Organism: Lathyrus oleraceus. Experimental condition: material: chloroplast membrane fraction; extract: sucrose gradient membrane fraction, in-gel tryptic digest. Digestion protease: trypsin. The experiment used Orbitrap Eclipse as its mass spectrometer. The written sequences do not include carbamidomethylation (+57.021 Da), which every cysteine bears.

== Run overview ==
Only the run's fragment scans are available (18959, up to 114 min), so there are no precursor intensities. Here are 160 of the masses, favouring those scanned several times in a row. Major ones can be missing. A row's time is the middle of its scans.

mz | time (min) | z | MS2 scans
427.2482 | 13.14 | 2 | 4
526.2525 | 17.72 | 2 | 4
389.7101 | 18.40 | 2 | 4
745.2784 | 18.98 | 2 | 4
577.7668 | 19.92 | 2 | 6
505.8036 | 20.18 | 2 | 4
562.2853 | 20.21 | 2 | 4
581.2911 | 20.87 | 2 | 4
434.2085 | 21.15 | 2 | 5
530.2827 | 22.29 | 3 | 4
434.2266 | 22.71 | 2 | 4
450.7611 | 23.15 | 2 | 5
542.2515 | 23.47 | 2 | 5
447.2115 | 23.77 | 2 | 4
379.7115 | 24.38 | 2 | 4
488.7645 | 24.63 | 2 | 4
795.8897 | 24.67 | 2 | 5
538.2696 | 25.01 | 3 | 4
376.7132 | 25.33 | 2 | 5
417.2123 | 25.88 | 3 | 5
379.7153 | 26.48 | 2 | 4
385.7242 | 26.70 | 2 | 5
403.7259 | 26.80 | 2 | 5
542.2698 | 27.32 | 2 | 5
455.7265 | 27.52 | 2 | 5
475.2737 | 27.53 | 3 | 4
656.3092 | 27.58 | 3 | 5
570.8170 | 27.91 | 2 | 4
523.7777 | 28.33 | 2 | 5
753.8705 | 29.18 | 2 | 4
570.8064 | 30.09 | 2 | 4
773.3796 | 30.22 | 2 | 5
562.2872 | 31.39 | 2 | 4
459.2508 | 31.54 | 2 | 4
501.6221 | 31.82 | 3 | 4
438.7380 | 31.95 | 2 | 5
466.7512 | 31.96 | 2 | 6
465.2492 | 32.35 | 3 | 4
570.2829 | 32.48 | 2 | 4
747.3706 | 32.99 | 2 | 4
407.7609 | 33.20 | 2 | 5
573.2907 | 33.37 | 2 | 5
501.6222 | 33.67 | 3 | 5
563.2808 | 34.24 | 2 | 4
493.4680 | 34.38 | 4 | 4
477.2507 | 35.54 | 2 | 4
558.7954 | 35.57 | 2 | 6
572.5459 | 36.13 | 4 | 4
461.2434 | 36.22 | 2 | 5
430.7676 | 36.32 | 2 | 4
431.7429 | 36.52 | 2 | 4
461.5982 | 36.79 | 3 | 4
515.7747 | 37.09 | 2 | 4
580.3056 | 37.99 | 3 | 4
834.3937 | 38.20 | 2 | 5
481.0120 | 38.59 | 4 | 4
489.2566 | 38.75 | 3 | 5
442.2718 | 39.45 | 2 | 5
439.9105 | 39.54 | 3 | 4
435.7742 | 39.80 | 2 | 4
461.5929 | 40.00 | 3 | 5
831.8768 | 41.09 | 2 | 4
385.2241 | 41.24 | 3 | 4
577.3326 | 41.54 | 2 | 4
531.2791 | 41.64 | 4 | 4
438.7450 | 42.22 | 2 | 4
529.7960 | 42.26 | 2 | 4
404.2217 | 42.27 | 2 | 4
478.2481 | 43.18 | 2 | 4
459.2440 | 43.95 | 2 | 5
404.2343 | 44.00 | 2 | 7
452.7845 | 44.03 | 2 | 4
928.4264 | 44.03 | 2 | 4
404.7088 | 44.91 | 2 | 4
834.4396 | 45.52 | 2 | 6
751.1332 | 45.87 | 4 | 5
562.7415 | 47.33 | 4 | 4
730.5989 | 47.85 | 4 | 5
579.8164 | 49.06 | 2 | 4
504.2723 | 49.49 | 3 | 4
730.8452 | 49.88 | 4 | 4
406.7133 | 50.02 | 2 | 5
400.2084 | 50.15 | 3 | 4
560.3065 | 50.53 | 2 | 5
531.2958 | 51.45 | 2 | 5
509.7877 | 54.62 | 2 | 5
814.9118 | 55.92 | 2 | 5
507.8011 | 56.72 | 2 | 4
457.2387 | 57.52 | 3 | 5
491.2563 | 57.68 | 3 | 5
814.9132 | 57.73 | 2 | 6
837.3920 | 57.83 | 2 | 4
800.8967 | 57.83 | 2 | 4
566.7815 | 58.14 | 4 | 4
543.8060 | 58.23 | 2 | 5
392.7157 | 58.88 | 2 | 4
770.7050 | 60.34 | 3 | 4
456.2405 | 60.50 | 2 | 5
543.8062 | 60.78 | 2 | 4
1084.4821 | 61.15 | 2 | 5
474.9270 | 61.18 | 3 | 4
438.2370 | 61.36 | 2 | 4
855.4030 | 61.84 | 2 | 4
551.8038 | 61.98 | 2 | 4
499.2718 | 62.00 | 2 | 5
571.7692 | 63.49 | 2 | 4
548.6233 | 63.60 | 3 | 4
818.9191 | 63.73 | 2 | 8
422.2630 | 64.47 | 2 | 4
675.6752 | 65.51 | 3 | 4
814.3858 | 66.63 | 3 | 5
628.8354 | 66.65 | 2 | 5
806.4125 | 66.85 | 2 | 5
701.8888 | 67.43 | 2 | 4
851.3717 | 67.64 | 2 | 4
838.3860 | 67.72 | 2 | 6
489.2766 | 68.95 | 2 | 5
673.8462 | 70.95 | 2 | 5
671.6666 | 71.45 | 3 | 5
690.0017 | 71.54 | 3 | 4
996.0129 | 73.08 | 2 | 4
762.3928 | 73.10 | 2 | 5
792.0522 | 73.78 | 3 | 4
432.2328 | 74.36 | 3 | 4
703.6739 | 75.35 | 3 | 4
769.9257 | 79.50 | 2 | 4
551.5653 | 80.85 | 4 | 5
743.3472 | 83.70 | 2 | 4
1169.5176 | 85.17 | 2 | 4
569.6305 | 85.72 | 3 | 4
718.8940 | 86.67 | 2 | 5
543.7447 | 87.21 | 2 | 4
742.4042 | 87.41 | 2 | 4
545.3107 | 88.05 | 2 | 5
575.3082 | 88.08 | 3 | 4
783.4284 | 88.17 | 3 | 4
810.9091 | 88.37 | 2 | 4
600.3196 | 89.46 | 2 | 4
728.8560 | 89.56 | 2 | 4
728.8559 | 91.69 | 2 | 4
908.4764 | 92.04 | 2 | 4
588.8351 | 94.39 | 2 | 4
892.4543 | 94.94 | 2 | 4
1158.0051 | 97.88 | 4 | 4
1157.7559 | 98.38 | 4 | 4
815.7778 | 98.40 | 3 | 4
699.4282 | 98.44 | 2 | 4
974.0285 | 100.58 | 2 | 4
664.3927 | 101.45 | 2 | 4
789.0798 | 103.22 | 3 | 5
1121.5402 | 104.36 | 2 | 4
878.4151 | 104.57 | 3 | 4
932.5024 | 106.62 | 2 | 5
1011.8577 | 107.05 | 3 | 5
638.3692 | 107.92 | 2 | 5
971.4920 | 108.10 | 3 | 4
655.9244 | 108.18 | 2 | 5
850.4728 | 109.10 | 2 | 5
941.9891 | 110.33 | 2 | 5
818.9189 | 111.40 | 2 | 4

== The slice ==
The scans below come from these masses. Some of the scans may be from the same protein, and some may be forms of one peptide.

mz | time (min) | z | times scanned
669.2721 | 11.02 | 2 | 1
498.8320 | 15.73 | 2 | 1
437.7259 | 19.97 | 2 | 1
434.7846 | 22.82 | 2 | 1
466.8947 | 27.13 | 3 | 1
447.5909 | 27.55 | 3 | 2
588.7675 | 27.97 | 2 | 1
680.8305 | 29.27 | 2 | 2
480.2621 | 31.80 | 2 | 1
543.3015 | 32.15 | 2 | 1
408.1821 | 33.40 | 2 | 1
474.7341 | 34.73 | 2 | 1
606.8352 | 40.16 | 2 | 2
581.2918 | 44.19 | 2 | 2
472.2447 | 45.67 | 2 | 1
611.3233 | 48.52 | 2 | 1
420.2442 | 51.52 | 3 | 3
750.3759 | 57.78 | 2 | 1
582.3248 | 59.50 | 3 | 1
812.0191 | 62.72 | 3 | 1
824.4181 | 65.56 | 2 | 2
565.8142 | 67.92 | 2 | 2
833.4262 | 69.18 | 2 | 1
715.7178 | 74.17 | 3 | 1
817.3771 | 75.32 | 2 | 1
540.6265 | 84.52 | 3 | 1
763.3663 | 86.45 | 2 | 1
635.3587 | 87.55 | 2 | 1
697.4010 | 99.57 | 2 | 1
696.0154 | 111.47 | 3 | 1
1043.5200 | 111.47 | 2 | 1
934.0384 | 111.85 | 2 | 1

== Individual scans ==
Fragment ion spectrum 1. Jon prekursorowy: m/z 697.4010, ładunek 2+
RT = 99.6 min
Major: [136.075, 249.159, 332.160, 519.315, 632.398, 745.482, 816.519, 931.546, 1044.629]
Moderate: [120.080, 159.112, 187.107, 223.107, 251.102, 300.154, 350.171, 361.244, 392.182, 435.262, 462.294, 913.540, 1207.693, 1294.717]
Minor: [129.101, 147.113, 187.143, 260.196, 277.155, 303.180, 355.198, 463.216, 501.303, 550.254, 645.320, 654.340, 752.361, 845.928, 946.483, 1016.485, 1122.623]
Ions assigned: 147.113 y1 +K | 260.196 y2 +L | 361.244 y3 +T | 462.294 y4 +T | 519.315 y5 +G | 632.398 y6 +L | 745.482 y7 +I | 816.519 y8 +A | 931.546 y9 +D | 1044.629 y10 +I | 1207.693 y11 +Y | 1294.717 y12 +S | 187.107 b2 +VS | 350.171 b3 +Y | 129.101 y1-H2O | 501.303 y5-H2O | 913.540 y9-H2O | 332.160 b3-H2O | 159.112 a2 | 223.107 internal SY-CO | 249.159 internal YI-CO | 251.102 internal SY | 277.155 internal YI | 300.154 internal IDA | 392.182 internal YID | 463.216 internal YIDA | 136.075 immonium Y
Putative IDs:
1) VSYIDAILGTTLK (high, 99%)

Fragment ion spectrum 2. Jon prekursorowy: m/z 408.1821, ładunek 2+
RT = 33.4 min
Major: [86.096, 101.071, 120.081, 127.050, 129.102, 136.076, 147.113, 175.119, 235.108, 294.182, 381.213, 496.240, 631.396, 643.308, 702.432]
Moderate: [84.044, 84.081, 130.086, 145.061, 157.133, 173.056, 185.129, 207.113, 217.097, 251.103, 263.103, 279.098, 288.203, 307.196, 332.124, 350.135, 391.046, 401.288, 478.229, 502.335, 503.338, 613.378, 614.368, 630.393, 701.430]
Ions assigned: 147.113 y1 +K | 294.182 y2 +F | 381.213 y3 +S | 496.240 y4 +D | 643.308 y5 +F | 173.056 b2 +GD | 129.102 y1-H2O | 130.086 y1-NH3 | 478.229 y4-H2O | 145.061 a2 | 332.124 internal FDS-H2O | 350.135 internal FDS | 84.081 immonium K-NH3 | 120.081 immonium F
Putative IDs:
1) GDFDSFK (high, 99%)
Probably mixed in: IAQTLLR, charge 2, m/z 407.76; its peaks: 175.119 y1 | 185.129 b2 | 288.203 y2 | 401.288 y3 | 502.335 y4 | 630.393 y5 | 701.430 y6

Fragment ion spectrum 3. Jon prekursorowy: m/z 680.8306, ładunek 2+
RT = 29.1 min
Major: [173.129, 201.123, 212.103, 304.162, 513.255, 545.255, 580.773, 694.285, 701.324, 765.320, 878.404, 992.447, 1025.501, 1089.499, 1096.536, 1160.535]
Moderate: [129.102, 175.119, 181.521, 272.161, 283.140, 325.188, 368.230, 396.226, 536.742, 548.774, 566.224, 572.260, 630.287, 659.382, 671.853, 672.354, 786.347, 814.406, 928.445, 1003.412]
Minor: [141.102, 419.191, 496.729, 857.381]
Ions assigned: 175.119 y1 +R | 304.162 y2 +E | 419.191 y3 +D | 566.224 y4 +M(ox) | 694.285 y5 +Q | 765.320 y6 +A | 878.404 y7 +L | 992.447 y8 +N | 496.729 y8^2+ | 1089.499 y9 +P | 545.255 y9^2+ | 1160.535 y10 +A | 580.773 y10^2+ | 201.123 b2 +TV | 272.161 b3 +A | 630.287 y5-CH4SO | 701.324 y6-CH4SO | 814.406 y7-CH4SO | 928.445 y8-CH4SO | 1025.501 y9-CH4SO | 513.255 y9-CH4SO^2+ | 536.742 y9-NH3^2+ | 1096.536 y10-CH4SO | 548.774 y10-CH4SO^2+ | 572.260 y10-NH3^2+ | 173.129 a2 | 212.103 internal PN | 283.140 internal APN | 325.188 internal PNL | 396.226 internal APNL
Putative IDs:
1) TVAPNLAQM(ox)DER (high, 99%)

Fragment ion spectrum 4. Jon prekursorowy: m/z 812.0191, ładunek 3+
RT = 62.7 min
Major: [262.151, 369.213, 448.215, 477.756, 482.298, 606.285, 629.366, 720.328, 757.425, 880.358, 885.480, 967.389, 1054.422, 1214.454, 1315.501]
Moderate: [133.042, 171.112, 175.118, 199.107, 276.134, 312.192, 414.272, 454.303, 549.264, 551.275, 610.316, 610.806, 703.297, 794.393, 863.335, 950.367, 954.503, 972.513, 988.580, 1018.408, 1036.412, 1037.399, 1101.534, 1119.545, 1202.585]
Ions assigned: 175.118 y1 +R | 262.151 y2 +S | 448.215 y4 +GE | 549.264 y5 +T | 606.285 y6 +G | 720.328 y7 +N | 880.358 y8 +C | 967.389 y9 +S | 1054.422 y10 +S | 1214.454 y11 +C | 1315.501 y12 +T | 199.107 b2 +TP | 312.192 b3 +L | 369.213 b4 +G | 482.298 b5 +I | 629.366 b6 +F | 757.425 b7 +Q | 885.480 b8 +Q | 972.513 b9 +S | 1119.545 b10 +M(ox) | 703.297 y7-NH3 | 863.335 y8-NH3 | 950.367 y9-NH3 | 1036.412 y10-H2O | 1037.399 y10-NH3 | 954.503 b9-H2O | 1101.534 b10-H2O | 1202.585 b11-H2O | 171.112 a2 | 454.303 a5 | 276.134 internal FQ | 133.042 immonium C(cam)
Putative IDs:
1) TPLGIFQQSM(ox)TCSSCNGTGESR (high, 98%)

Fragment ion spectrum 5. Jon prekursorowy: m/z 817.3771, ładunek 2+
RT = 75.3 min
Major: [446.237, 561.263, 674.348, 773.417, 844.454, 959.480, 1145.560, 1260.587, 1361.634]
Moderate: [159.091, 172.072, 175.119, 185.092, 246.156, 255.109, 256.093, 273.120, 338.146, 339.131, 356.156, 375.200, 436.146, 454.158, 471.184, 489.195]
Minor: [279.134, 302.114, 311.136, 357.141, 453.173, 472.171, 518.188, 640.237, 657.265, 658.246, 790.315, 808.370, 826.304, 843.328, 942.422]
Ions assigned: 175.119 y1 +R | 246.156 y2 +A | 375.200 y3 +E | 446.237 y4 +A | 561.263 y5 +D | 674.348 y6 +I | 773.417 y7 +V | 844.454 y8 +A | 959.480 y9 +D | 1145.560 y10 +W | 1260.587 y11 +D | 1361.634 y12 +T | 172.072 b2 +NG | 273.120 b3 +T | 489.195 b5 +TD | 255.109 b3-H2O | 256.093 b3-NH3 | 356.156 b4-H2O | 357.141 b4-NH3 | 471.184 b5-H2O | 472.171 b5-NH3 | 657.265 b6-H2O | 658.246 b6-NH3 | 843.328 b8-H2O | 808.370 precursor-H2O^2+ | 302.114 internal DW | 518.188 internal TDWD | 159.091 immonium W
Putative IDs:
1) NGTTDWDAVIDAEAR (high, 99%)

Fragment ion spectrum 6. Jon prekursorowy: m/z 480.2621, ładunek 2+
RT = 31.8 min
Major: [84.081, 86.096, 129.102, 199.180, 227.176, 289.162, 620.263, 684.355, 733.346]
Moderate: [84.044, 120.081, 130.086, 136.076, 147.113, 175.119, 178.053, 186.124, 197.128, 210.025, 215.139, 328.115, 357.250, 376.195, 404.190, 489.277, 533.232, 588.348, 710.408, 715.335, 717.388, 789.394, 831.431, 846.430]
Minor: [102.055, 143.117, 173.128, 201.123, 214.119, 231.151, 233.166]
Ions assigned: 175.119 y1 +R | 289.162 y2 +N | 404.190 y3 +D | 533.232 y4 +E | 620.263 y5 +S | 733.346 y6 +L | 846.430 y7 +L | 227.176 b2 +LL | 715.335 y6-H2O | 199.180 a2 | 173.128 internal LS-CO | 201.123 internal LS | 84.044 immonium E-H2O | 86.096 immonium L/I | 102.055 immonium E
Putative IDs:
1) LLLSEDNR (high, 99%)

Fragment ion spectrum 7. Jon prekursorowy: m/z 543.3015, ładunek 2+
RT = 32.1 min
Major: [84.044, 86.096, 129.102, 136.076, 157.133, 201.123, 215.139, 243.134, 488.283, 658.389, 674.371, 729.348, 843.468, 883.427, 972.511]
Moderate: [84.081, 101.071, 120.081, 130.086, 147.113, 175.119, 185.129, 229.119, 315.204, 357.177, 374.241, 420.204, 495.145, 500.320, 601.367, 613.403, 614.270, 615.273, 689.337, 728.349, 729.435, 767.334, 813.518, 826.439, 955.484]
Ions assigned: 147.113 y1 +K | 374.241 y3 +NL | 488.283 y4 +N | 601.367 y5 +L | 658.389 y6 +G | 843.468 y8 +NA | 972.511 y9 +E | 243.134 b2 +IE | 357.177 b3 +N | 129.102 y1-H2O | 130.086 y1-NH3 | 826.439 y8-NH3 | 955.484 y9-NH3 | 215.139 a2 | 84.044 immonium E-H2O | 84.081 immonium K-NH3 | 86.096 immonium L/I
Putative IDs:
1) IENAGLNNLK (high, 99%)

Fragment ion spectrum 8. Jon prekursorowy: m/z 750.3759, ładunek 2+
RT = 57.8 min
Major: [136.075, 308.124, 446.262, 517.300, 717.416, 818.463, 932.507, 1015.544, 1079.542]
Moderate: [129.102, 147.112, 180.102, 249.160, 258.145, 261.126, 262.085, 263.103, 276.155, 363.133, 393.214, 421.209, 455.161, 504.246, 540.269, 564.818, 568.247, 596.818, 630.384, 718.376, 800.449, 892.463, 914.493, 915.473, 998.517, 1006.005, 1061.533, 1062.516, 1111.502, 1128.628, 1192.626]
Ions assigned: 147.112 y1 +K | 276.155 y2 +E | 446.262 y4 +GL | 517.300 y5 +A | 630.384 y6 +I | 717.416 y7 +S | 818.463 y8 +T | 932.507 y9 +N | 1079.542 y10 +M(ox) | 540.269 y10^2+ | 1192.626 y11 +I | 596.818 y11^2+ | 308.124 b3 +SGY | 421.209 b4 +I | 568.247 b5 +M(ox) | 1111.502 b11 | 129.102 y1-H2O | 258.145 y2-H2O | 800.449 y8-H2O | 914.493 y9-H2O | 915.473 y9-NH3 | 1015.544 y10-CH4SO | 1061.533 y10-H2O | 1062.516 y10-NH3 | 1128.628 y11-CH4SO | 564.818 y11-CH4SO^2+ | 504.246 b5-CH4SO | 393.214 a4 | 718.376 precursor-CH4SO^2+ | 261.126 internal IM(ox) | 262.085 internal M(ox)N | 363.133 internal M(ox)NT | 136.075 immonium Y
Putative IDs:
1) SGYIM(ox)NTSIAGLEK (high, 99%)

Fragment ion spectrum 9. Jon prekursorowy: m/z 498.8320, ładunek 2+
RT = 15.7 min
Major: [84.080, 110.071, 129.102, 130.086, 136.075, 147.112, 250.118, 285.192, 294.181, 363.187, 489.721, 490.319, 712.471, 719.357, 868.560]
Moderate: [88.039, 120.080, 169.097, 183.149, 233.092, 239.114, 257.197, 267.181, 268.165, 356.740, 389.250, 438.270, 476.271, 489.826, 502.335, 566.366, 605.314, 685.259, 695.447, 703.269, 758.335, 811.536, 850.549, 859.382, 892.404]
Ions assigned: 147.112 y1 +K | 389.250 y3 +NK | 502.335 y4 +L | 712.471 y6 +PL | 356.740 y6^2+ | 811.536 y7 +V | 868.560 y8 +G | 285.192 b3 +KGV | 850.549 b8 | 129.102 y1-H2O | 130.086 y1-NH3 | 695.447 y6-NH3 | 169.097 b2-NH3 | 267.181 b3-H2O | 268.165 b3-NH3 | 257.197 a3 | 489.826 precursor-H2O^2+ | 490.319 precursor-NH3^2+ | 438.270 internal PLLN | 566.366 internal PLLNK | 84.080 immonium K-NH3
Putative IDs:
1) KGVPLLNKK (high, 99%)

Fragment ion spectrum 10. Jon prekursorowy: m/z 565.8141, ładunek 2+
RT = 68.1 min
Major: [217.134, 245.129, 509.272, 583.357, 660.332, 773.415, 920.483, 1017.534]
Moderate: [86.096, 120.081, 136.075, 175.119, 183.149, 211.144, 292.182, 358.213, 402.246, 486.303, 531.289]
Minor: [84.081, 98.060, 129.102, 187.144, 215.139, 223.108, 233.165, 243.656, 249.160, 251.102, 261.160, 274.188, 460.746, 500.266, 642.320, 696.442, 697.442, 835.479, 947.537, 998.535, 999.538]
Ions assigned: 175.119 y1 +R | 274.188 y2 +V | 402.246 y3 +Q | 531.289 y4 +E | 660.332 y5 +E | 773.415 y6 +L | 920.483 y7 +F | 460.746 y7^2+ | 1017.534 y8 +P | 509.272 y8^2+ | 211.144 b2 +IP | 358.213 b3 +F | 642.320 y5-H2O | 500.266 y8-H2O^2+ | 183.149 a2 | 217.134 internal PF-CO | 233.165 internal FL-CO | 245.129 internal PF | 261.160 internal FL | 86.096 immonium L/I | 120.081 immonium F
Putative IDs:
1) IPFLEEQVR (high, 99%)

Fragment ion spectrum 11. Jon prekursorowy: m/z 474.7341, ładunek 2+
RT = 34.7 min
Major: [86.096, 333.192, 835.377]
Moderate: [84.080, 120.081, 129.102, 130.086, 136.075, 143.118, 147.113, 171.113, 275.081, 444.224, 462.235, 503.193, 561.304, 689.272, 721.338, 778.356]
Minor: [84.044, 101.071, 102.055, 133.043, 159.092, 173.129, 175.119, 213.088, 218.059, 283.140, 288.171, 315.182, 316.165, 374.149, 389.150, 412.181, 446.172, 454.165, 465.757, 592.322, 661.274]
Ions assigned: 147.113 y1 +K | 333.192 y2 +W | 462.235 y3 +E | 561.304 y4 +V | 721.338 y5 +C | 778.356 y6 +G | 835.377 y7 +G | 171.113 b2 +IG | 129.102 y1-H2O | 130.086 y1-NH3 | 315.182 y2-H2O | 316.165 y2-NH3 | 444.224 y3-H2O | 143.118 a2 | 218.059 internal GC | 275.081 internal GGC | 374.149 internal GGCV | 389.150 internal CVE | 446.172 internal GCVE | 84.044 immonium E-H2O | 84.080 immonium K-NH3 | 86.096 immonium L/I | 102.055 immonium E | 133.043 immonium C(cam) | 159.092 immonium W
Putative IDs:
1) IGGCVEWK (high, 99%)

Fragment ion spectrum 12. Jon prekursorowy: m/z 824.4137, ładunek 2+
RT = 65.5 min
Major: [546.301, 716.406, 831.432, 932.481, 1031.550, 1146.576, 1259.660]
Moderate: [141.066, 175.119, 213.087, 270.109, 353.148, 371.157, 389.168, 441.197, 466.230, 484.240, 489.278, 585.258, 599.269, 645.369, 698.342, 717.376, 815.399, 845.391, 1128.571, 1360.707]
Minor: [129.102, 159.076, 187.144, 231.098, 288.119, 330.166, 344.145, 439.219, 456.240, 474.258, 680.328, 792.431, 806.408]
Ions assigned: 175.119 y1 +R | 489.278 y4 +SNI | 546.301 y5 +G | 645.369 y6 +V | 716.406 y7 +A | 831.432 y8 +D | 932.481 y9 +T | 1031.550 y10 +V | 1146.576 y11 +D | 1259.660 y12 +I | 1360.707 y13 +T | 159.076 b2 +GT | 288.119 b3 +E | 389.168 b4 +T | 1128.571 y11-H2O | 141.066 b2-H2O | 270.109 b3-H2O | 371.157 b4-H2O | 484.240 b5-H2O | 599.269 b6-H2O | 698.342 b7-H2O | 213.087 internal TE-H2O | 231.098 internal TE | 330.166 internal TID
Putative IDs:
1) GTETIDVTDAVGSNIR (high, 99%)

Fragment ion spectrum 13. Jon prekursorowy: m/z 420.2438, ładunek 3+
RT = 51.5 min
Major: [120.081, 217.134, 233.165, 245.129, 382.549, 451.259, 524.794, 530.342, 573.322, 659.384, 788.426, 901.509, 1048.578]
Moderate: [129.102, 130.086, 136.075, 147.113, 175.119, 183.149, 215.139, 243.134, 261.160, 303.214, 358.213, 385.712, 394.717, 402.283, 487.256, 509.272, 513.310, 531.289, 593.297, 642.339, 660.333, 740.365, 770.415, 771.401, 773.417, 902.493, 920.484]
Against scan 10, this peptide measures about 128.10 Da heavier. The peaks in common include scan 10's b3. Shifted by that mass: scan 10's y1 to 303.214 (y2 here), y2 to 402.283 (y3 here), y3 to 530.342 (y4 here), y4 to 659.384 (y5 here), y5 to 788.426 (y6 here).
Ions assigned: 147.113 y1 +K | 303.214 y2 +R | 402.283 y3 +V | 530.342 y4 +Q | 659.384 y5 +E | 788.426 y6 +E | 394.717 y6^2+ | 901.509 y7 +L | 451.259 y7^2+ | 1048.578 y8 +F | 524.794 y8^2+ | 573.322 y9^2+ +P | 382.549 y9^3+ | 358.213 b3 +IPF | 129.102 y1-H2O | 130.086 y1-NH3 | 513.310 y4-NH3 | 770.415 y6-H2O | 771.401 y6-NH3 | 385.712 y6-H2O^2+ | 183.149 a2 | 215.139 internal LE-CO | 217.134 internal PF-CO | 233.165 internal FL-CO | 243.134 internal LE | 245.129 internal PF | 261.160 internal FL | 487.256 internal PFLE | 120.081 immonium F
Putative IDs:
1) IPFLEEQVRK (high, 99%)

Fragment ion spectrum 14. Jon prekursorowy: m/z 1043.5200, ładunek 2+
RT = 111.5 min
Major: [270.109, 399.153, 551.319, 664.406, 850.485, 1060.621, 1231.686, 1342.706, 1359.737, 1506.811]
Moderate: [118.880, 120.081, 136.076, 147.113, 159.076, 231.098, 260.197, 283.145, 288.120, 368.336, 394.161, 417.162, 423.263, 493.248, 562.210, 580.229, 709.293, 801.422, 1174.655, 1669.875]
Ions assigned: 147.113 y1 +K | 260.197 y2 +I | 423.263 y3 +Y | 551.319 y4 +Q | 664.406 y5 +L | 850.485 y6 +W | 1060.621 y8 +PL | 1174.655 y9 +N | 1231.686 y10 +G | 1359.737 y11 +Q | 1506.811 y12 +F | 1669.875 y13 +Y | 288.120 b3 +DAT | 417.162 b4 +E | 580.229 b5 +Y | 1342.706 y11-NH3 | 270.109 b3-H2O | 399.153 b4-H2O | 562.210 b5-H2O | 159.076 a2 | 231.098 internal TE | 394.161 internal TEY | 120.081 immonium F | 136.076 immonium Y
Putative IDs:
1) DATEYFQGNPLWLQYIK (high, 99%)

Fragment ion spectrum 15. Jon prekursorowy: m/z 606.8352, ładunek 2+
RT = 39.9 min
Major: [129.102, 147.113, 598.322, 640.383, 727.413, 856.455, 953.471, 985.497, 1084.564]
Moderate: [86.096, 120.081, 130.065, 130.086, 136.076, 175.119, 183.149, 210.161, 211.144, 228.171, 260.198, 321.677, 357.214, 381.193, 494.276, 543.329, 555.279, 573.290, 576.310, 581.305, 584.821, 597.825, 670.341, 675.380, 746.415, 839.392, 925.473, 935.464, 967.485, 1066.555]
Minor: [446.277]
Ions assigned: 147.113 y1 +K | 260.198 y2 +I | 446.277 y3 +W | 543.329 y4 +P | 640.383 y5 +P | 727.413 y6 +S | 856.455 y7 +E | 985.497 y8 +E | 1084.564 y9 +V | 228.171 b2 +KV | 357.214 b3 +E | 573.290 b5 +ES | 670.341 b6 +P | 953.471 b8 +PW | 1066.555 b9 +I | 129.102 y1-H2O | 130.086 y1-NH3 | 967.485 y8-H2O | 210.161 b2-H2O | 211.144 b2-NH3 | 555.279 b5-H2O | 935.464 b8-H2O | 925.473 a8 | 597.825 precursor-H2O^2+ | 598.322 precursor-NH3^2+ | 381.193 internal PPW | 494.276 internal PPWI | 86.096 immonium L/I
Putative IDs:
1) KVEESPPWIK (high, 99%)

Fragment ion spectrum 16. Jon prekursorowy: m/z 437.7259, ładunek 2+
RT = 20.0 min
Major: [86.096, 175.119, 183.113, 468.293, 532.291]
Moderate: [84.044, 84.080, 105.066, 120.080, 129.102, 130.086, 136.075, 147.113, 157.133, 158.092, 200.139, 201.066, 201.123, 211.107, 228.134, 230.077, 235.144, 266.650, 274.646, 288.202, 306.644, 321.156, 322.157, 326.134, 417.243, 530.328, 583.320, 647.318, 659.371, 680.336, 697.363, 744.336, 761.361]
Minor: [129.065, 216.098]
Ions assigned: 175.119 y1 +R | 288.202 y2 +I | 532.291 y4 +PM(ox) | 266.650 y4^2+ | 647.318 y5 +D | 761.361 y6 +N | 228.134 b2 +LN | 158.092 y1-NH3 | 468.293 y4-CH4SO | 583.320 y5-CH4SO | 697.363 y6-CH4SO | 744.336 y6-NH3 | 211.107 b2-NH3 | 326.134 b3-NH3 | 200.139 a2 | 230.077 internal ND | 86.096 immonium L/I
Putative IDs:
1) LNDPM(ox)IR (high, 99%)

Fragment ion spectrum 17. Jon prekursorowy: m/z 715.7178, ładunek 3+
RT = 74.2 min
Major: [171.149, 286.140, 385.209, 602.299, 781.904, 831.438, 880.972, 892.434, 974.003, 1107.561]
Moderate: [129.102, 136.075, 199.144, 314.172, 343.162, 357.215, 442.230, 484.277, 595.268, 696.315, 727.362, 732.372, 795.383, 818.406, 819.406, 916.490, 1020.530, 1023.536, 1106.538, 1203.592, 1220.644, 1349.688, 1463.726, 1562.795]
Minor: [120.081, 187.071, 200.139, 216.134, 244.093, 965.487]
Ions assigned: 595.268 y4 | 696.315 y5 +T | 795.383 y6 +V | 892.434 y7 +P | 1020.530 y8 +K | 1107.561 y9 +S | 1220.644 y10 +L | 1349.688 y11 +E | 1463.726 y12 +N | 732.372 y12^2+ | 1562.795 y13 +V | 781.904 y13^2+ | 831.438 y14^2+ +V | 880.972 y15^2+ +V | 916.490 y16^2+ +A | 974.003 y17^2+ +D | 1023.536 y18^2+ +V | 199.144 b2 +VV | 314.172 b3 +D | 385.209 b4 +A | 484.277 b5 +V | 965.487 y17-NH3^2+ | 171.149 a2 | 357.215 a4 | 187.071 internal DA | 216.134 internal SK | 244.093 internal NE | 286.140 internal VDA | 343.162 internal VNE | 442.230 internal VVNE | 136.075 immonium Y
Putative IDs:
1) VVDAVVVNELSKPVTPYCR (high, 99%)

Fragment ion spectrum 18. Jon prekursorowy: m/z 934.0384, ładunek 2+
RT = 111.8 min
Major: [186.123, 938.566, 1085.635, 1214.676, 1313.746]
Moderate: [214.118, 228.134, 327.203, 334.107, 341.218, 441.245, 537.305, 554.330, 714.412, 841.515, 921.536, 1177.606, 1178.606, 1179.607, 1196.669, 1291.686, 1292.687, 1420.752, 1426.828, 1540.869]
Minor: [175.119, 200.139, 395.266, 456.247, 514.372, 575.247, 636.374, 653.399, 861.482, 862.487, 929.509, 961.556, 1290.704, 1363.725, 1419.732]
Ions assigned: 175.119 y1 +R | 514.372 y4 +IIL | 841.515 y7 +PTE | 938.566 y8 +P | 1085.635 y9 +F | 1214.676 y10 +E | 1313.746 y11 +V | 1426.828 y12 +I | 1540.869 y13 +N | 214.118 b2 +NV | 327.203 b3 +L | 441.245 b4 +N | 554.330 b5 +I | 653.399 b6 +V | 929.509 b8 +EF | 921.536 y8-NH3 | 1196.669 y10-H2O | 537.305 b5-NH3 | 636.374 b6-NH3 | 186.123 a2 | 200.139 internal LN-CO | 228.134 internal LN | 341.218 internal LNI | 456.247 internal NIVE
Putative IDs:
1) NVLNIVEFPPTEIILR (high, 99%)

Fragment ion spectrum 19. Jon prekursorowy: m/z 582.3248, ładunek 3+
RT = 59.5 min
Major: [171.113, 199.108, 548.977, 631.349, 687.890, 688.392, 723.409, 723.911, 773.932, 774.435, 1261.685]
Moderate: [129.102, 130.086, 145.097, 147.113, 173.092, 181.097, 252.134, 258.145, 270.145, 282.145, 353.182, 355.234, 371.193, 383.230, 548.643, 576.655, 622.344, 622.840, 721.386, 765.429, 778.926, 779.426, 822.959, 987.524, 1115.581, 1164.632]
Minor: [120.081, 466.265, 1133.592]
Ions assigned: 147.113 y1 +K | 721.386 y6 | 1164.632 y10 | 1261.685 y11 +P | 631.349 y11^2+ | 687.890 y12^2+ +L | 723.409 y13^2+ +A | 773.932 y14^2+ +T | 548.643 y15^3+ +P | 199.108 b2 +TP | 371.193 b4 +TA | 129.102 y1-H2O | 130.086 y1-NH3 | 258.145 y2-NH3 | 622.344 y11-H2O^2+ | 622.840 y11-NH3^2+ | 181.097 b2-H2O | 282.145 b3-H2O | 353.182 b4-H2O | 466.265 b5-H2O | 171.113 a2 | 145.097 internal TA-CO | 173.092 internal TA | 252.134 internal PTA-H2O | 270.145 internal PTA | 383.230 internal PTAL | 120.081 immonium F | 548.977 y15^3+ isotope | 688.392 y12^2+ isotope | 723.911 y13^2+ isotope | 774.435 y14^2+ isotope
Putative IDs:
1) TPTALPSSLRPTFTQK (fairly high, 90%)

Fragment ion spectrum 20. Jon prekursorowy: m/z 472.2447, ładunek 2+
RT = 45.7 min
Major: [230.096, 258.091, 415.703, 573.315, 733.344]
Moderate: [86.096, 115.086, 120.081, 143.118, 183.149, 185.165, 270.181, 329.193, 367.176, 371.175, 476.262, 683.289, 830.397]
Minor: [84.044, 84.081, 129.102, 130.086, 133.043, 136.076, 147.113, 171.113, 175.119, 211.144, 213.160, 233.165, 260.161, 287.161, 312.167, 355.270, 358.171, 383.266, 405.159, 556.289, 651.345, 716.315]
Ions assigned: 175.119 y1 +R | 329.193 y3 +PG | 476.262 y4 +F | 573.315 y5 +P | 287.161 y5^2+ | 733.344 y6 +C | 367.176 y6^2+ | 830.397 y7 +P | 415.703 y7^2+ | 211.144 b2 +IP | 371.175 b3 +C | 312.167 y3-NH3 | 556.289 y5-NH3 | 716.315 y6-NH3 | 183.149 a2 | 230.096 internal PC-CO | 258.091 internal PC | 405.159 internal CPF | 86.096 immonium L/I | 120.081 immonium F | 133.043 immonium C(cam)
Putative IDs:
1) IPCPFPGR (high, 99%)

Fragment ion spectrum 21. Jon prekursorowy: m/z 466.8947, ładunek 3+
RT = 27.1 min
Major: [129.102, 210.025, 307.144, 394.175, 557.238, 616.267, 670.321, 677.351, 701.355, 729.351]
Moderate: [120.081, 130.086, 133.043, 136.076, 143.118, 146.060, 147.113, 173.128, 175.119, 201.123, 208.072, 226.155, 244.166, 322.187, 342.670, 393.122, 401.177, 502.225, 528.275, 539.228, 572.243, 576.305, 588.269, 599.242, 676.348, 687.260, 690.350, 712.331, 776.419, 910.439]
Ions assigned: 147.113 y1 +K | 307.144 y2 +C | 394.175 y3 +S | 557.238 y4 +Y | 670.321 y5 +L | 401.177 b3 +RED | 502.225 b4 +T | 616.267 b5 +N | 729.351 b6 +I | 129.102 y1-H2O | 130.086 y1-NH3 | 539.228 y4-H2O | 599.242 b5-NH3 | 712.331 b6-NH3 | 588.269 a5 | 701.355 a6 | 133.043 immonium C(cam) | 136.076 immonium Y
Putative IDs:
1) REDTNILYSCK (high, 99%)

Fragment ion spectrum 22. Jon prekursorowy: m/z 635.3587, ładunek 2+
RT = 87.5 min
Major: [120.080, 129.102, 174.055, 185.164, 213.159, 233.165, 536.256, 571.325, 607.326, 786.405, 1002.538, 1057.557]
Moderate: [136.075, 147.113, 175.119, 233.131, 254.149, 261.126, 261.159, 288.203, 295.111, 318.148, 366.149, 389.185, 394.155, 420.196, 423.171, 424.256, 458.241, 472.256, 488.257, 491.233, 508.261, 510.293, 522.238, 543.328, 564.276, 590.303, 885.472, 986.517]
Ions assigned: 147.113 y1 +K | 510.293 y4 +SYL | 786.405 y6 +FE | 885.472 y7 +V | 986.517 y8 +T | 1057.557 y9 +A | 213.159 b2 +VL | 129.102 y1-H2O | 185.164 a2 | 120.080 immonium F | 136.075 immonium Y
Putative IDs:
1) VLATVFESYLK (high, 99%)

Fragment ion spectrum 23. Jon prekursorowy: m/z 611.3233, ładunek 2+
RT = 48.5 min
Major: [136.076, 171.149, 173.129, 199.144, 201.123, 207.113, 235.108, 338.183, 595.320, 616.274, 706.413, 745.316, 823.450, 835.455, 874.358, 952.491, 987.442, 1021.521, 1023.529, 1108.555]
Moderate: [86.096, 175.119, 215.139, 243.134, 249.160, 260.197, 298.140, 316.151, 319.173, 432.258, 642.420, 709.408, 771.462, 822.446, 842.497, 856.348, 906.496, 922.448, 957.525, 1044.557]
Ions assigned: 260.197 y2 +LK | 706.413 y6 | 835.455 y7 +E | 906.496 y8 +A | 1021.521 y9 +D | 1108.555 y10 +S | 201.123 b2 +LS | 316.151 b3 +D | 642.420 y6-CH4SO | 771.462 y7-CH4SO | 842.497 y8-CH4SO | 957.525 y9-CH4SO | 1044.557 y10-CH4SO | 298.140 b3-H2O | 173.129 a2 | 86.096 immonium L/I
Putative IDs:
1) LSDAESM(ox)IVLK (high, 99%)
Probably mixed in: AYLEEYDYR, charge 2, m/z 611.28; its peaks: 175.119 y1 | 235.108 b2 | 338.183 y2 | 616.274 y4 | 745.316 y5 | 874.358 y6 | 987.442 y7

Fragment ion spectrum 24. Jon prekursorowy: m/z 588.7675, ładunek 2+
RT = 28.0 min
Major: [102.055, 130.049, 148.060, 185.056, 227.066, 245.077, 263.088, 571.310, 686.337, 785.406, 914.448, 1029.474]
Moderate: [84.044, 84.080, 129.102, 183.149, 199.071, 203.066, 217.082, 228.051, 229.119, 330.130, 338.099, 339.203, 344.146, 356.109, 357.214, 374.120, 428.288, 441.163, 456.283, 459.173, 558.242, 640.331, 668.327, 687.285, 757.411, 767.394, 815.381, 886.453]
Ions assigned: 148.060 y1 +E | 263.088 y2 +D | 357.214 b3 +KVE | 456.283 b4 +V | 571.310 b5 +D | 686.337 b6 +D | 785.406 b7 +V | 914.448 b8 +E | 1029.474 b9 +D | 130.049 y1-H2O | 245.077 y2-H2O | 374.120 y3-H2O | 339.203 b3-H2O | 668.327 b6-H2O | 767.394 b7-H2O | 428.288 a4 | 757.411 a7 | 886.453 a8 | 229.119 internal VE | 330.130 internal VDD | 344.146 internal EVD | 459.173 internal EVDD | 84.044 immonium E-H2O | 84.080 immonium K-NH3 | 102.055 immonium E
Putative IDs:
1) KVEVDDVEDE (high, 99%)

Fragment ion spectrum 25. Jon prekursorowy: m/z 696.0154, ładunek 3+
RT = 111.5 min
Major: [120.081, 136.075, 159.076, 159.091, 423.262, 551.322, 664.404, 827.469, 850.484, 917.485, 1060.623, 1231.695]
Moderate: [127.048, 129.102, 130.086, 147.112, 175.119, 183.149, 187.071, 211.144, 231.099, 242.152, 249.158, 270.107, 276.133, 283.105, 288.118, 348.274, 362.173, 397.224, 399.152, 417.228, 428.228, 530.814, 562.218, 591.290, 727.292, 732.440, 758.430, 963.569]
The same neutral mass as scan 14, at another charge and at about the same time. Recurring here: scan 14's b3, y1, y3, y4, y5, y6, y8 and y10.
Ions assigned: 147.112 y1 +K | 423.262 y3 +YI | 551.322 y4 +Q | 664.404 y5 +L | 850.484 y6 +W | 963.569 y7 +L | 1060.623 y8 +P | 530.814 y8^2+ | 1231.695 y10 +GN | 187.071 b2 +DA | 288.118 b3 +T | 727.292 b6 +EYF | 129.102 y1-H2O | 130.086 y1-NH3 | 417.228 y6-NH3^2+ | 270.107 b3-H2O | 399.152 b4-H2O | 562.218 b5-H2O | 159.076 a2 | 183.149 internal PL-CO | 211.144 internal PL | 231.099 internal TE | 242.152 internal LQ | 276.133 internal FQ | 397.224 internal PLW | 428.228 internal WLQ | 591.290 internal WLQY | 120.081 immonium F | 136.075 immonium Y | 159.091 immonium W
Putative IDs:
1) DATEYFQGNPLWLQYIK (high, 99%)

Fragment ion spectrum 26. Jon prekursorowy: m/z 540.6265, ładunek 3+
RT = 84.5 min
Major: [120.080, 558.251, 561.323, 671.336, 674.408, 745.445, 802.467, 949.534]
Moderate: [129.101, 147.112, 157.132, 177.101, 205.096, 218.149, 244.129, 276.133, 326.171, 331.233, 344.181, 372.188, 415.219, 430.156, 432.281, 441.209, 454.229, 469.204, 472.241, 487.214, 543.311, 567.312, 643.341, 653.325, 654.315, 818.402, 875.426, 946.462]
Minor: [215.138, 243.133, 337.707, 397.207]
Ions assigned: 147.112 y1 +K | 218.149 y2 +A | 331.233 y3 +I | 432.281 y4 +T | 561.323 y5 +E | 674.408 y6 +I | 337.707 y6^2+ | 745.445 y7 +A | 802.467 y8 +G | 949.534 y9 +F | 244.129 b2 +KD | 372.188 b3 +Q | 487.214 b4 +D | 558.251 b5 +A | 671.336 b6 +I | 818.402 b7 +F | 875.426 b8 +G | 946.462 b9 +A | 129.101 y1-H2O | 543.311 y5-H2O | 469.204 b4-H2O | 653.325 b6-H2O | 643.341 a6 | 177.101 internal FG-CO | 205.096 internal FG | 215.138 internal TI | 243.133 internal IE | 276.133 internal FGA | 326.171 internal IET-H2O | 344.181 internal IET | 415.219 internal AIET | 430.156 internal DQDA | 120.080 immonium F
Putative IDs:
1) KDQDAIFGAIETIAK (high, 99%)

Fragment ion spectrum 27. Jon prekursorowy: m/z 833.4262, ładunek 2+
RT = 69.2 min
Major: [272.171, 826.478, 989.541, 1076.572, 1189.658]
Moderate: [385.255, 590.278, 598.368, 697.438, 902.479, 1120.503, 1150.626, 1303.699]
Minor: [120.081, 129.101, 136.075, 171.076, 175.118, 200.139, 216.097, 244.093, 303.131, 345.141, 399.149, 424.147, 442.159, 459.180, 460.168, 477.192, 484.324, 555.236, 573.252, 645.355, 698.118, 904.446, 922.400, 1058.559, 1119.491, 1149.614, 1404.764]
Ions assigned: 175.118 y1 +R | 272.171 y2 +P | 385.255 y3 +I | 484.324 y4 +V | 598.368 y5 +N | 697.438 y6 +V | 826.478 y7 +E | 989.541 y8 +Y | 1076.572 y9 +S | 1189.658 y10 +L | 1303.699 y11 +N | 477.192 b5 | 590.278 b6 +L | 1058.559 y9-H2O | 244.093 b3-H2O | 345.141 b4-H2O | 459.180 b5-H2O | 460.168 b5-NH3 | 573.252 b6-NH3 | 216.097 internal TN | 303.131 internal STN | 136.075 immonium Y
Putative IDs:
1) SSSTNLSYEVNVIPR (high, 99%)

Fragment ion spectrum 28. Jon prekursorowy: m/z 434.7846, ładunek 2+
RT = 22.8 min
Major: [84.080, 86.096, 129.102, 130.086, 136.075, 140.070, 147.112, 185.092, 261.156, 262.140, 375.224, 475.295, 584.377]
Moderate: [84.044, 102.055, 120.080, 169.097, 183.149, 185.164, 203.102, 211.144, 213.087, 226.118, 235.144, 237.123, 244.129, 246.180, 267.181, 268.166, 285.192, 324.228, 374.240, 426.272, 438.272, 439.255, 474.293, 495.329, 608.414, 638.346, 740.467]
Relative to scan 9, this peptide measures about 128.09 Da lighter. Shared peaks include scan 9's b3 and y1. Shifted by that mass: that scan's y3 to 261.156 (y2 here), y4 to 374.240 (y3 here), y6 to 584.377 (y5 here), y8 to 740.467 (y7 here).
Ions assigned: 147.112 y1 +K | 261.156 y2 +N | 374.240 y3 +L | 584.377 y5 +PL | 740.467 y7 +GV | 285.192 b3 +KGV | 495.329 b5 +PL | 608.414 b6 +L | 129.102 y1-H2O | 130.086 y1-NH3 | 244.129 y2-NH3 | 169.097 b2-NH3 | 267.181 b3-H2O | 268.166 b3-NH3 | 426.272 precursor-NH3^2+ | 324.228 internal PLL | 438.272 internal PLLN | 84.080 immonium K-NH3 | 86.096 immonium L/I
Putative IDs:
1) KGVPLLNK (high, 99%)

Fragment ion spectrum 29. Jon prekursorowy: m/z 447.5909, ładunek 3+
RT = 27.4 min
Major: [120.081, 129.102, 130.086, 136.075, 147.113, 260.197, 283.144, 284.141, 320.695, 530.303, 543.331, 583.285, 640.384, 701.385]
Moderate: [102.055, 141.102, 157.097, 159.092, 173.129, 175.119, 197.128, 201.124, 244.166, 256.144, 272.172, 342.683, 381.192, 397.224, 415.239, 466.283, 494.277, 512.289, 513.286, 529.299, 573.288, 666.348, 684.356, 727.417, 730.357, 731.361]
Compared with scan 15, the neutral mass is about 128.10 Da heavier. Recurring here: scan 15's y1, y2, y4, y5 and y6. Moved by the same mass: scan 15's b5 to 701.385 (b6 here).
Ions assigned: 147.113 y1 +K | 260.197 y2 +I | 543.331 y4 +PW | 272.172 y4^2+ | 640.384 y5 +P | 320.695 y5^2+ | 727.417 y6 +S | 129.102 b2^2+ +KK | 701.385 b6 | 130.086 y1-NH3 | 684.356 b6-NH3 | 342.683 b6-NH3^2+ | 256.144 internal PW-CO | 284.141 internal PW | 381.192 internal PPW | 397.224 internal PWI | 494.277 internal PPWI | 102.055 immonium E | 159.092 immonium W
Putative IDs:
1) KKVEESPPWIK (high, 99%)

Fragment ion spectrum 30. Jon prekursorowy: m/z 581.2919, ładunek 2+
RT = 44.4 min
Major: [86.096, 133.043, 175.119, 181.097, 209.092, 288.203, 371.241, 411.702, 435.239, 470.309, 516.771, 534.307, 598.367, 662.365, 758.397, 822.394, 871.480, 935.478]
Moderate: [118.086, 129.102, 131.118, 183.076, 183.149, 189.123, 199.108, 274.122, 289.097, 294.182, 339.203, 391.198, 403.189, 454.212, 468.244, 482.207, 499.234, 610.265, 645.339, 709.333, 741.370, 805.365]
Ions assigned: 175.119 y1 +R | 288.203 y2 +L | 435.239 y3 +M(ox) | 534.307 y4 +V | 662.365 y5 +Q | 822.394 y6 +C | 411.702 y6^2+ | 935.478 y7 +L | 468.244 y7^2+ | 516.771 y8^2+ +P | 371.241 y3-CH4SO | 470.309 y4-CH4SO | 598.367 y5-CH4SO | 645.339 y5-NH3 | 758.397 y6-CH4SO | 805.365 y6-NH3 | 403.189 y6-NH3^2+ | 871.480 y7-CH4SO | 209.092 b2-H2O | 482.207 b4-H2O | 610.265 b5-H2O | 709.333 b6-H2O | 199.108 a2 | 274.122 internal LC | 289.097 internal CQ | 499.234 internal PLCQ | 86.096 immonium L/I | 133.043 immonium C(cam)
Putative IDs:
1) EPLCQVM(ox)LR (high, 99%)

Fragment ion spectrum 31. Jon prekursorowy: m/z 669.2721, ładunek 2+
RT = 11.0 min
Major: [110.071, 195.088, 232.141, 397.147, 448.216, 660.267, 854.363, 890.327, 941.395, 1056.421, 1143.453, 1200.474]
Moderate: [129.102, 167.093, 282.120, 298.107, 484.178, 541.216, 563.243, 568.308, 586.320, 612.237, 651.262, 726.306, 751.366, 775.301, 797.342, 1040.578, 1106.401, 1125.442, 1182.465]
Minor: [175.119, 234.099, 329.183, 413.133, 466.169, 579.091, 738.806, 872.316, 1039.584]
Ions assigned: 175.119 y1 +R | 232.141 y2 +G | 448.216 y4 +SE | 563.243 y5 +D | 726.306 y6 +Y | 797.342 y7 +A | 854.363 y8 +G | 941.395 y9 +S | 1056.421 y10 +D | 1143.453 y11 +S | 1200.474 y12 +G | 195.088 b2 +HG | 282.120 b3 +S | 397.147 b4 +D | 484.178 b5 +S | 612.237 b7 +GA | 775.301 b8 +Y | 890.327 b9 +D | 1106.401 b11 +SE | 1125.442 y11-H2O | 1182.465 y12-H2O | 466.169 b5-H2O | 872.316 b9-H2O | 167.093 a2 | 660.267 precursor-H2O^2+ | 110.071 immonium H
Putative IDs:
1) HGSDSGAYDSEGR (high, 99%)

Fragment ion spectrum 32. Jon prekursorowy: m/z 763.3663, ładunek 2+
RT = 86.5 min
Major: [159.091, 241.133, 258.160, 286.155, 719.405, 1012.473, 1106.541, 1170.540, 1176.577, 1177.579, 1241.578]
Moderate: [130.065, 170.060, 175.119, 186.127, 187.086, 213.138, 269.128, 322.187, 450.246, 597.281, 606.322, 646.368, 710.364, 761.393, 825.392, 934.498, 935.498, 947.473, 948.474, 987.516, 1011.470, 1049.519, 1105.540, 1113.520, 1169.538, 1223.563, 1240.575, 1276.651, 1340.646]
Ions assigned: 175.119 y1 +R | 322.187 y2 +F | 450.246 y3 +Q | 597.281 y4 +M(ox) | 710.364 y5 +L | 825.392 y6 +D | 1011.470 y7 +W | 1169.538 y9 +GT | 1240.575 y10 +A | 286.155 b2 +WV | 646.368 y5-CH4SO | 761.393 y6-CH4SO | 947.473 y7-CH4SO | 1105.540 y9-CH4SO | 1176.577 y10-CH4SO | 258.160 a2 | 159.091 immonium W
Putative IDs:
1) WVAGTWDLM(ox)QFR (high, 99%)

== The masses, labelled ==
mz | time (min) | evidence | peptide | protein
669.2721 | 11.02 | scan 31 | HGSDSGAYDSEGR | Peroxygenase 4 (A0A9D4W514)
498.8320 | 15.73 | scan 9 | KGVPLLNKK | Chaperone protein dnaJ A6 (A0A9D4WQT0)
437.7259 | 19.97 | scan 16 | LNDPM(ox)IR | NADH dehydrogenase [ubiquinone] iron-sulfur protein 1, mitochondrial (A0A9D4WSZ6)
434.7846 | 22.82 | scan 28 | KGVPLLNK | Chaperone protein dnaJ A6 (A0A9D4WQT0)
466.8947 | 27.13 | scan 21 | REDTNILYSCK | Chaperone protein dnaJ A6 (A0A9D4WQT0)
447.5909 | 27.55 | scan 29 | KKVEESPPWIK | Tyrosine/serine/threonine protein phosphatase (A0A9D4XCS0)
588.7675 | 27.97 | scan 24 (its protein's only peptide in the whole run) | KVEVDDVEDE | Transmembrane protein (A0A9D4Y5C9) (rests on one peptide)
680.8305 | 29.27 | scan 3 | TVAPNLAQM(ox)DER | NADH dehydrogenase [ubiquinone] iron-sulfur protein 1, mitochondrial (A0A9D4WSZ6)
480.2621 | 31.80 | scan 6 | LLLSEDNR | Protein PLASTID TRANSCRIPTIONALLY ACTIVE 7 (A0A9D5AF15)
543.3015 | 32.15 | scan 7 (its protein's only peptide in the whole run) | IENAGLNNLK | Protein COFACTOR ASSEMBLY OF COMPLEX C SUBUNIT B ccb2 (A0A9D5GXE5) (rests on one peptide)
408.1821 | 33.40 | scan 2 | GDFDSFK | Coenzyme Q-binding protein COQ10 START domain-containing protein (A0A9D4VIV4)
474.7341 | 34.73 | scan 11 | IGGCVEWK | Peroxygenase 4 (A0A9D4W514)
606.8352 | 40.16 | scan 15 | KVEESPPWIK | Tyrosine/serine/threonine protein phosphatase (A0A9D4XCS0)
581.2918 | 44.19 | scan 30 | EPLCQVM(ox)LR | lactoylglutathione lyase (A0A9D4WKA8)
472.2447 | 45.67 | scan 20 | IPCPFPGR | Coenzyme Q-binding protein COQ10 START domain-containing protein (A0A9D4VIV4)
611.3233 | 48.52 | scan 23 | LSDAESM(ox)IVLK | NADH dehydrogenase [ubiquinone] iron-sulfur protein 1, mitochondrial (A0A9D4WSZ6)
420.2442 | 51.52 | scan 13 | IPFLEEQVRK | Protein PLASTID TRANSCRIPTIONALLY ACTIVE 7 (A0A9D5AF15)
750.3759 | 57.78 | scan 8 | SGYIM(ox)NTSIAGLEK | NADH dehydrogenase [ubiquinone] iron-sulfur protein 1, mitochondrial (A0A9D4WSZ6)
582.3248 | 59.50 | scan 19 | TPTALPSSLRPTFTQK | NADH dehydrogenase [ubiquinone] iron-sulfur protein 1, mitochondrial (A0A9D4WSZ6)
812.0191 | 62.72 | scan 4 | TPLGIFQQSM(ox)TCSSCNGTGESR | Chaperone protein dnaJ A6 (A0A9D4WQT0)
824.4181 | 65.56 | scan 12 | GTETIDVTDAVGSNIR | NADH dehydrogenase [ubiquinone] iron-sulfur protein 1, mitochondrial (A0A9D4WSZ6)
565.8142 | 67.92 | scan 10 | IPFLEEQVR | Protein PLASTID TRANSCRIPTIONALLY ACTIVE 7 (A0A9D5AF15)
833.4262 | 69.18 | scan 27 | SSSTNLSYEVNVIPR | Coenzyme Q-binding protein COQ10 START domain-containing protein (A0A9D4VIV4)
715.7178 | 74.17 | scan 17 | VVDAVVVNELSKPVTPYCR | Iron-binding zinc finger CDGSH type domain-containing protein (A0A9D5BJR6)
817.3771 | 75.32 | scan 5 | NGTTDWDAVIDAEAR | Uncharacterized protein (A0A9D4XFB2)
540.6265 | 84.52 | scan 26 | KDQDAIFGAIETIAK | NADH dehydrogenase [ubiquinone] iron-sulfur protein 1, mitochondrial (A0A9D4WSZ6)
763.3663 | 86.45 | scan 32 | WVAGTWDLM(ox)QFR | Uncharacterized protein (A0A9D4XFB2)
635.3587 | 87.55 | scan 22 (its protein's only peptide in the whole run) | VLATVFESYLK | Pentatricopeptide repeat-containing protein (A0A9D5BNI2) (rests on one peptide)
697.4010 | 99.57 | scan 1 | VSYIDAILGTTLK | Chaperone protein dnaJ A6 (A0A9D4WQT0)
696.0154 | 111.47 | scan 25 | DATEYFQGNPLWLQYIK | Small ribosomal subunit protein uS9c (A0A9D4W0X8)
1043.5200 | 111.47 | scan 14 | DATEYFQGNPLWLQYIK | Small ribosomal subunit protein uS9c (A0A9D4W0X8)
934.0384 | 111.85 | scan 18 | NVLNIVEFPPTEIILR | Tyrosine/serine/threonine protein phosphatase (A0A9D4XCS0)

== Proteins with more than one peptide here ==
- Scans 1, 4, 9, 21 and 28: 5 peptides of Chaperone protein dnaJ A6 (KIW84_052724, A0A9D4WQT0). These scans cover residues 343-364, 428-451 and 478-486 of its 528 residues.
- Scans 2, 20 and 27: 3 peptides of Coenzyme Q-binding protein COQ10 START domain-containing protein (KIW84_071213, A0A9D4VIV4). These scans cover residues 127-134, 194-208 and 413-419 of its 714 residues.
- Scans 3, 8, 12, 16, 19, 23 and 26: 7 peptides of NADH dehydrogenase [ubiquinone] iron-sulfur protein 1, mitochondrial (KIW84_053522, A0A9D4WSZ6). These scans cover residues 291-306, 346-352, 389-399, 425-438, 526-540 and 684-711 of its 747 residues.
- Scans 5 and 32: 2 peptides of Uncharacterized protein (KIW84_042323, A0A9D4XFB2). These scans cover residues 99-110 and 112-126 of its 251 residues.
- Scans 6, 10 and 13: 3 peptides of Protein PLASTID TRANSCRIPTIONALLY ACTIVE 7 (KIW84_052356, A0A9D5AF15). These scans cover residues 68-77 and 92-99 of its 165 residues.
- Scans 11 and 31: 2 peptides of Peroxygenase 4 (KIW84_061259, A0A9D4W514). These scans cover residues 121-133 and 176-183 of its 224 residues.
- Scans 15, 18 and 29: 3 peptides of Tyrosine/serine/threonine protein phosphatase (KIW84_041507, A0A9D4XCS0). These scans cover residues 126-152 of its 251 residues.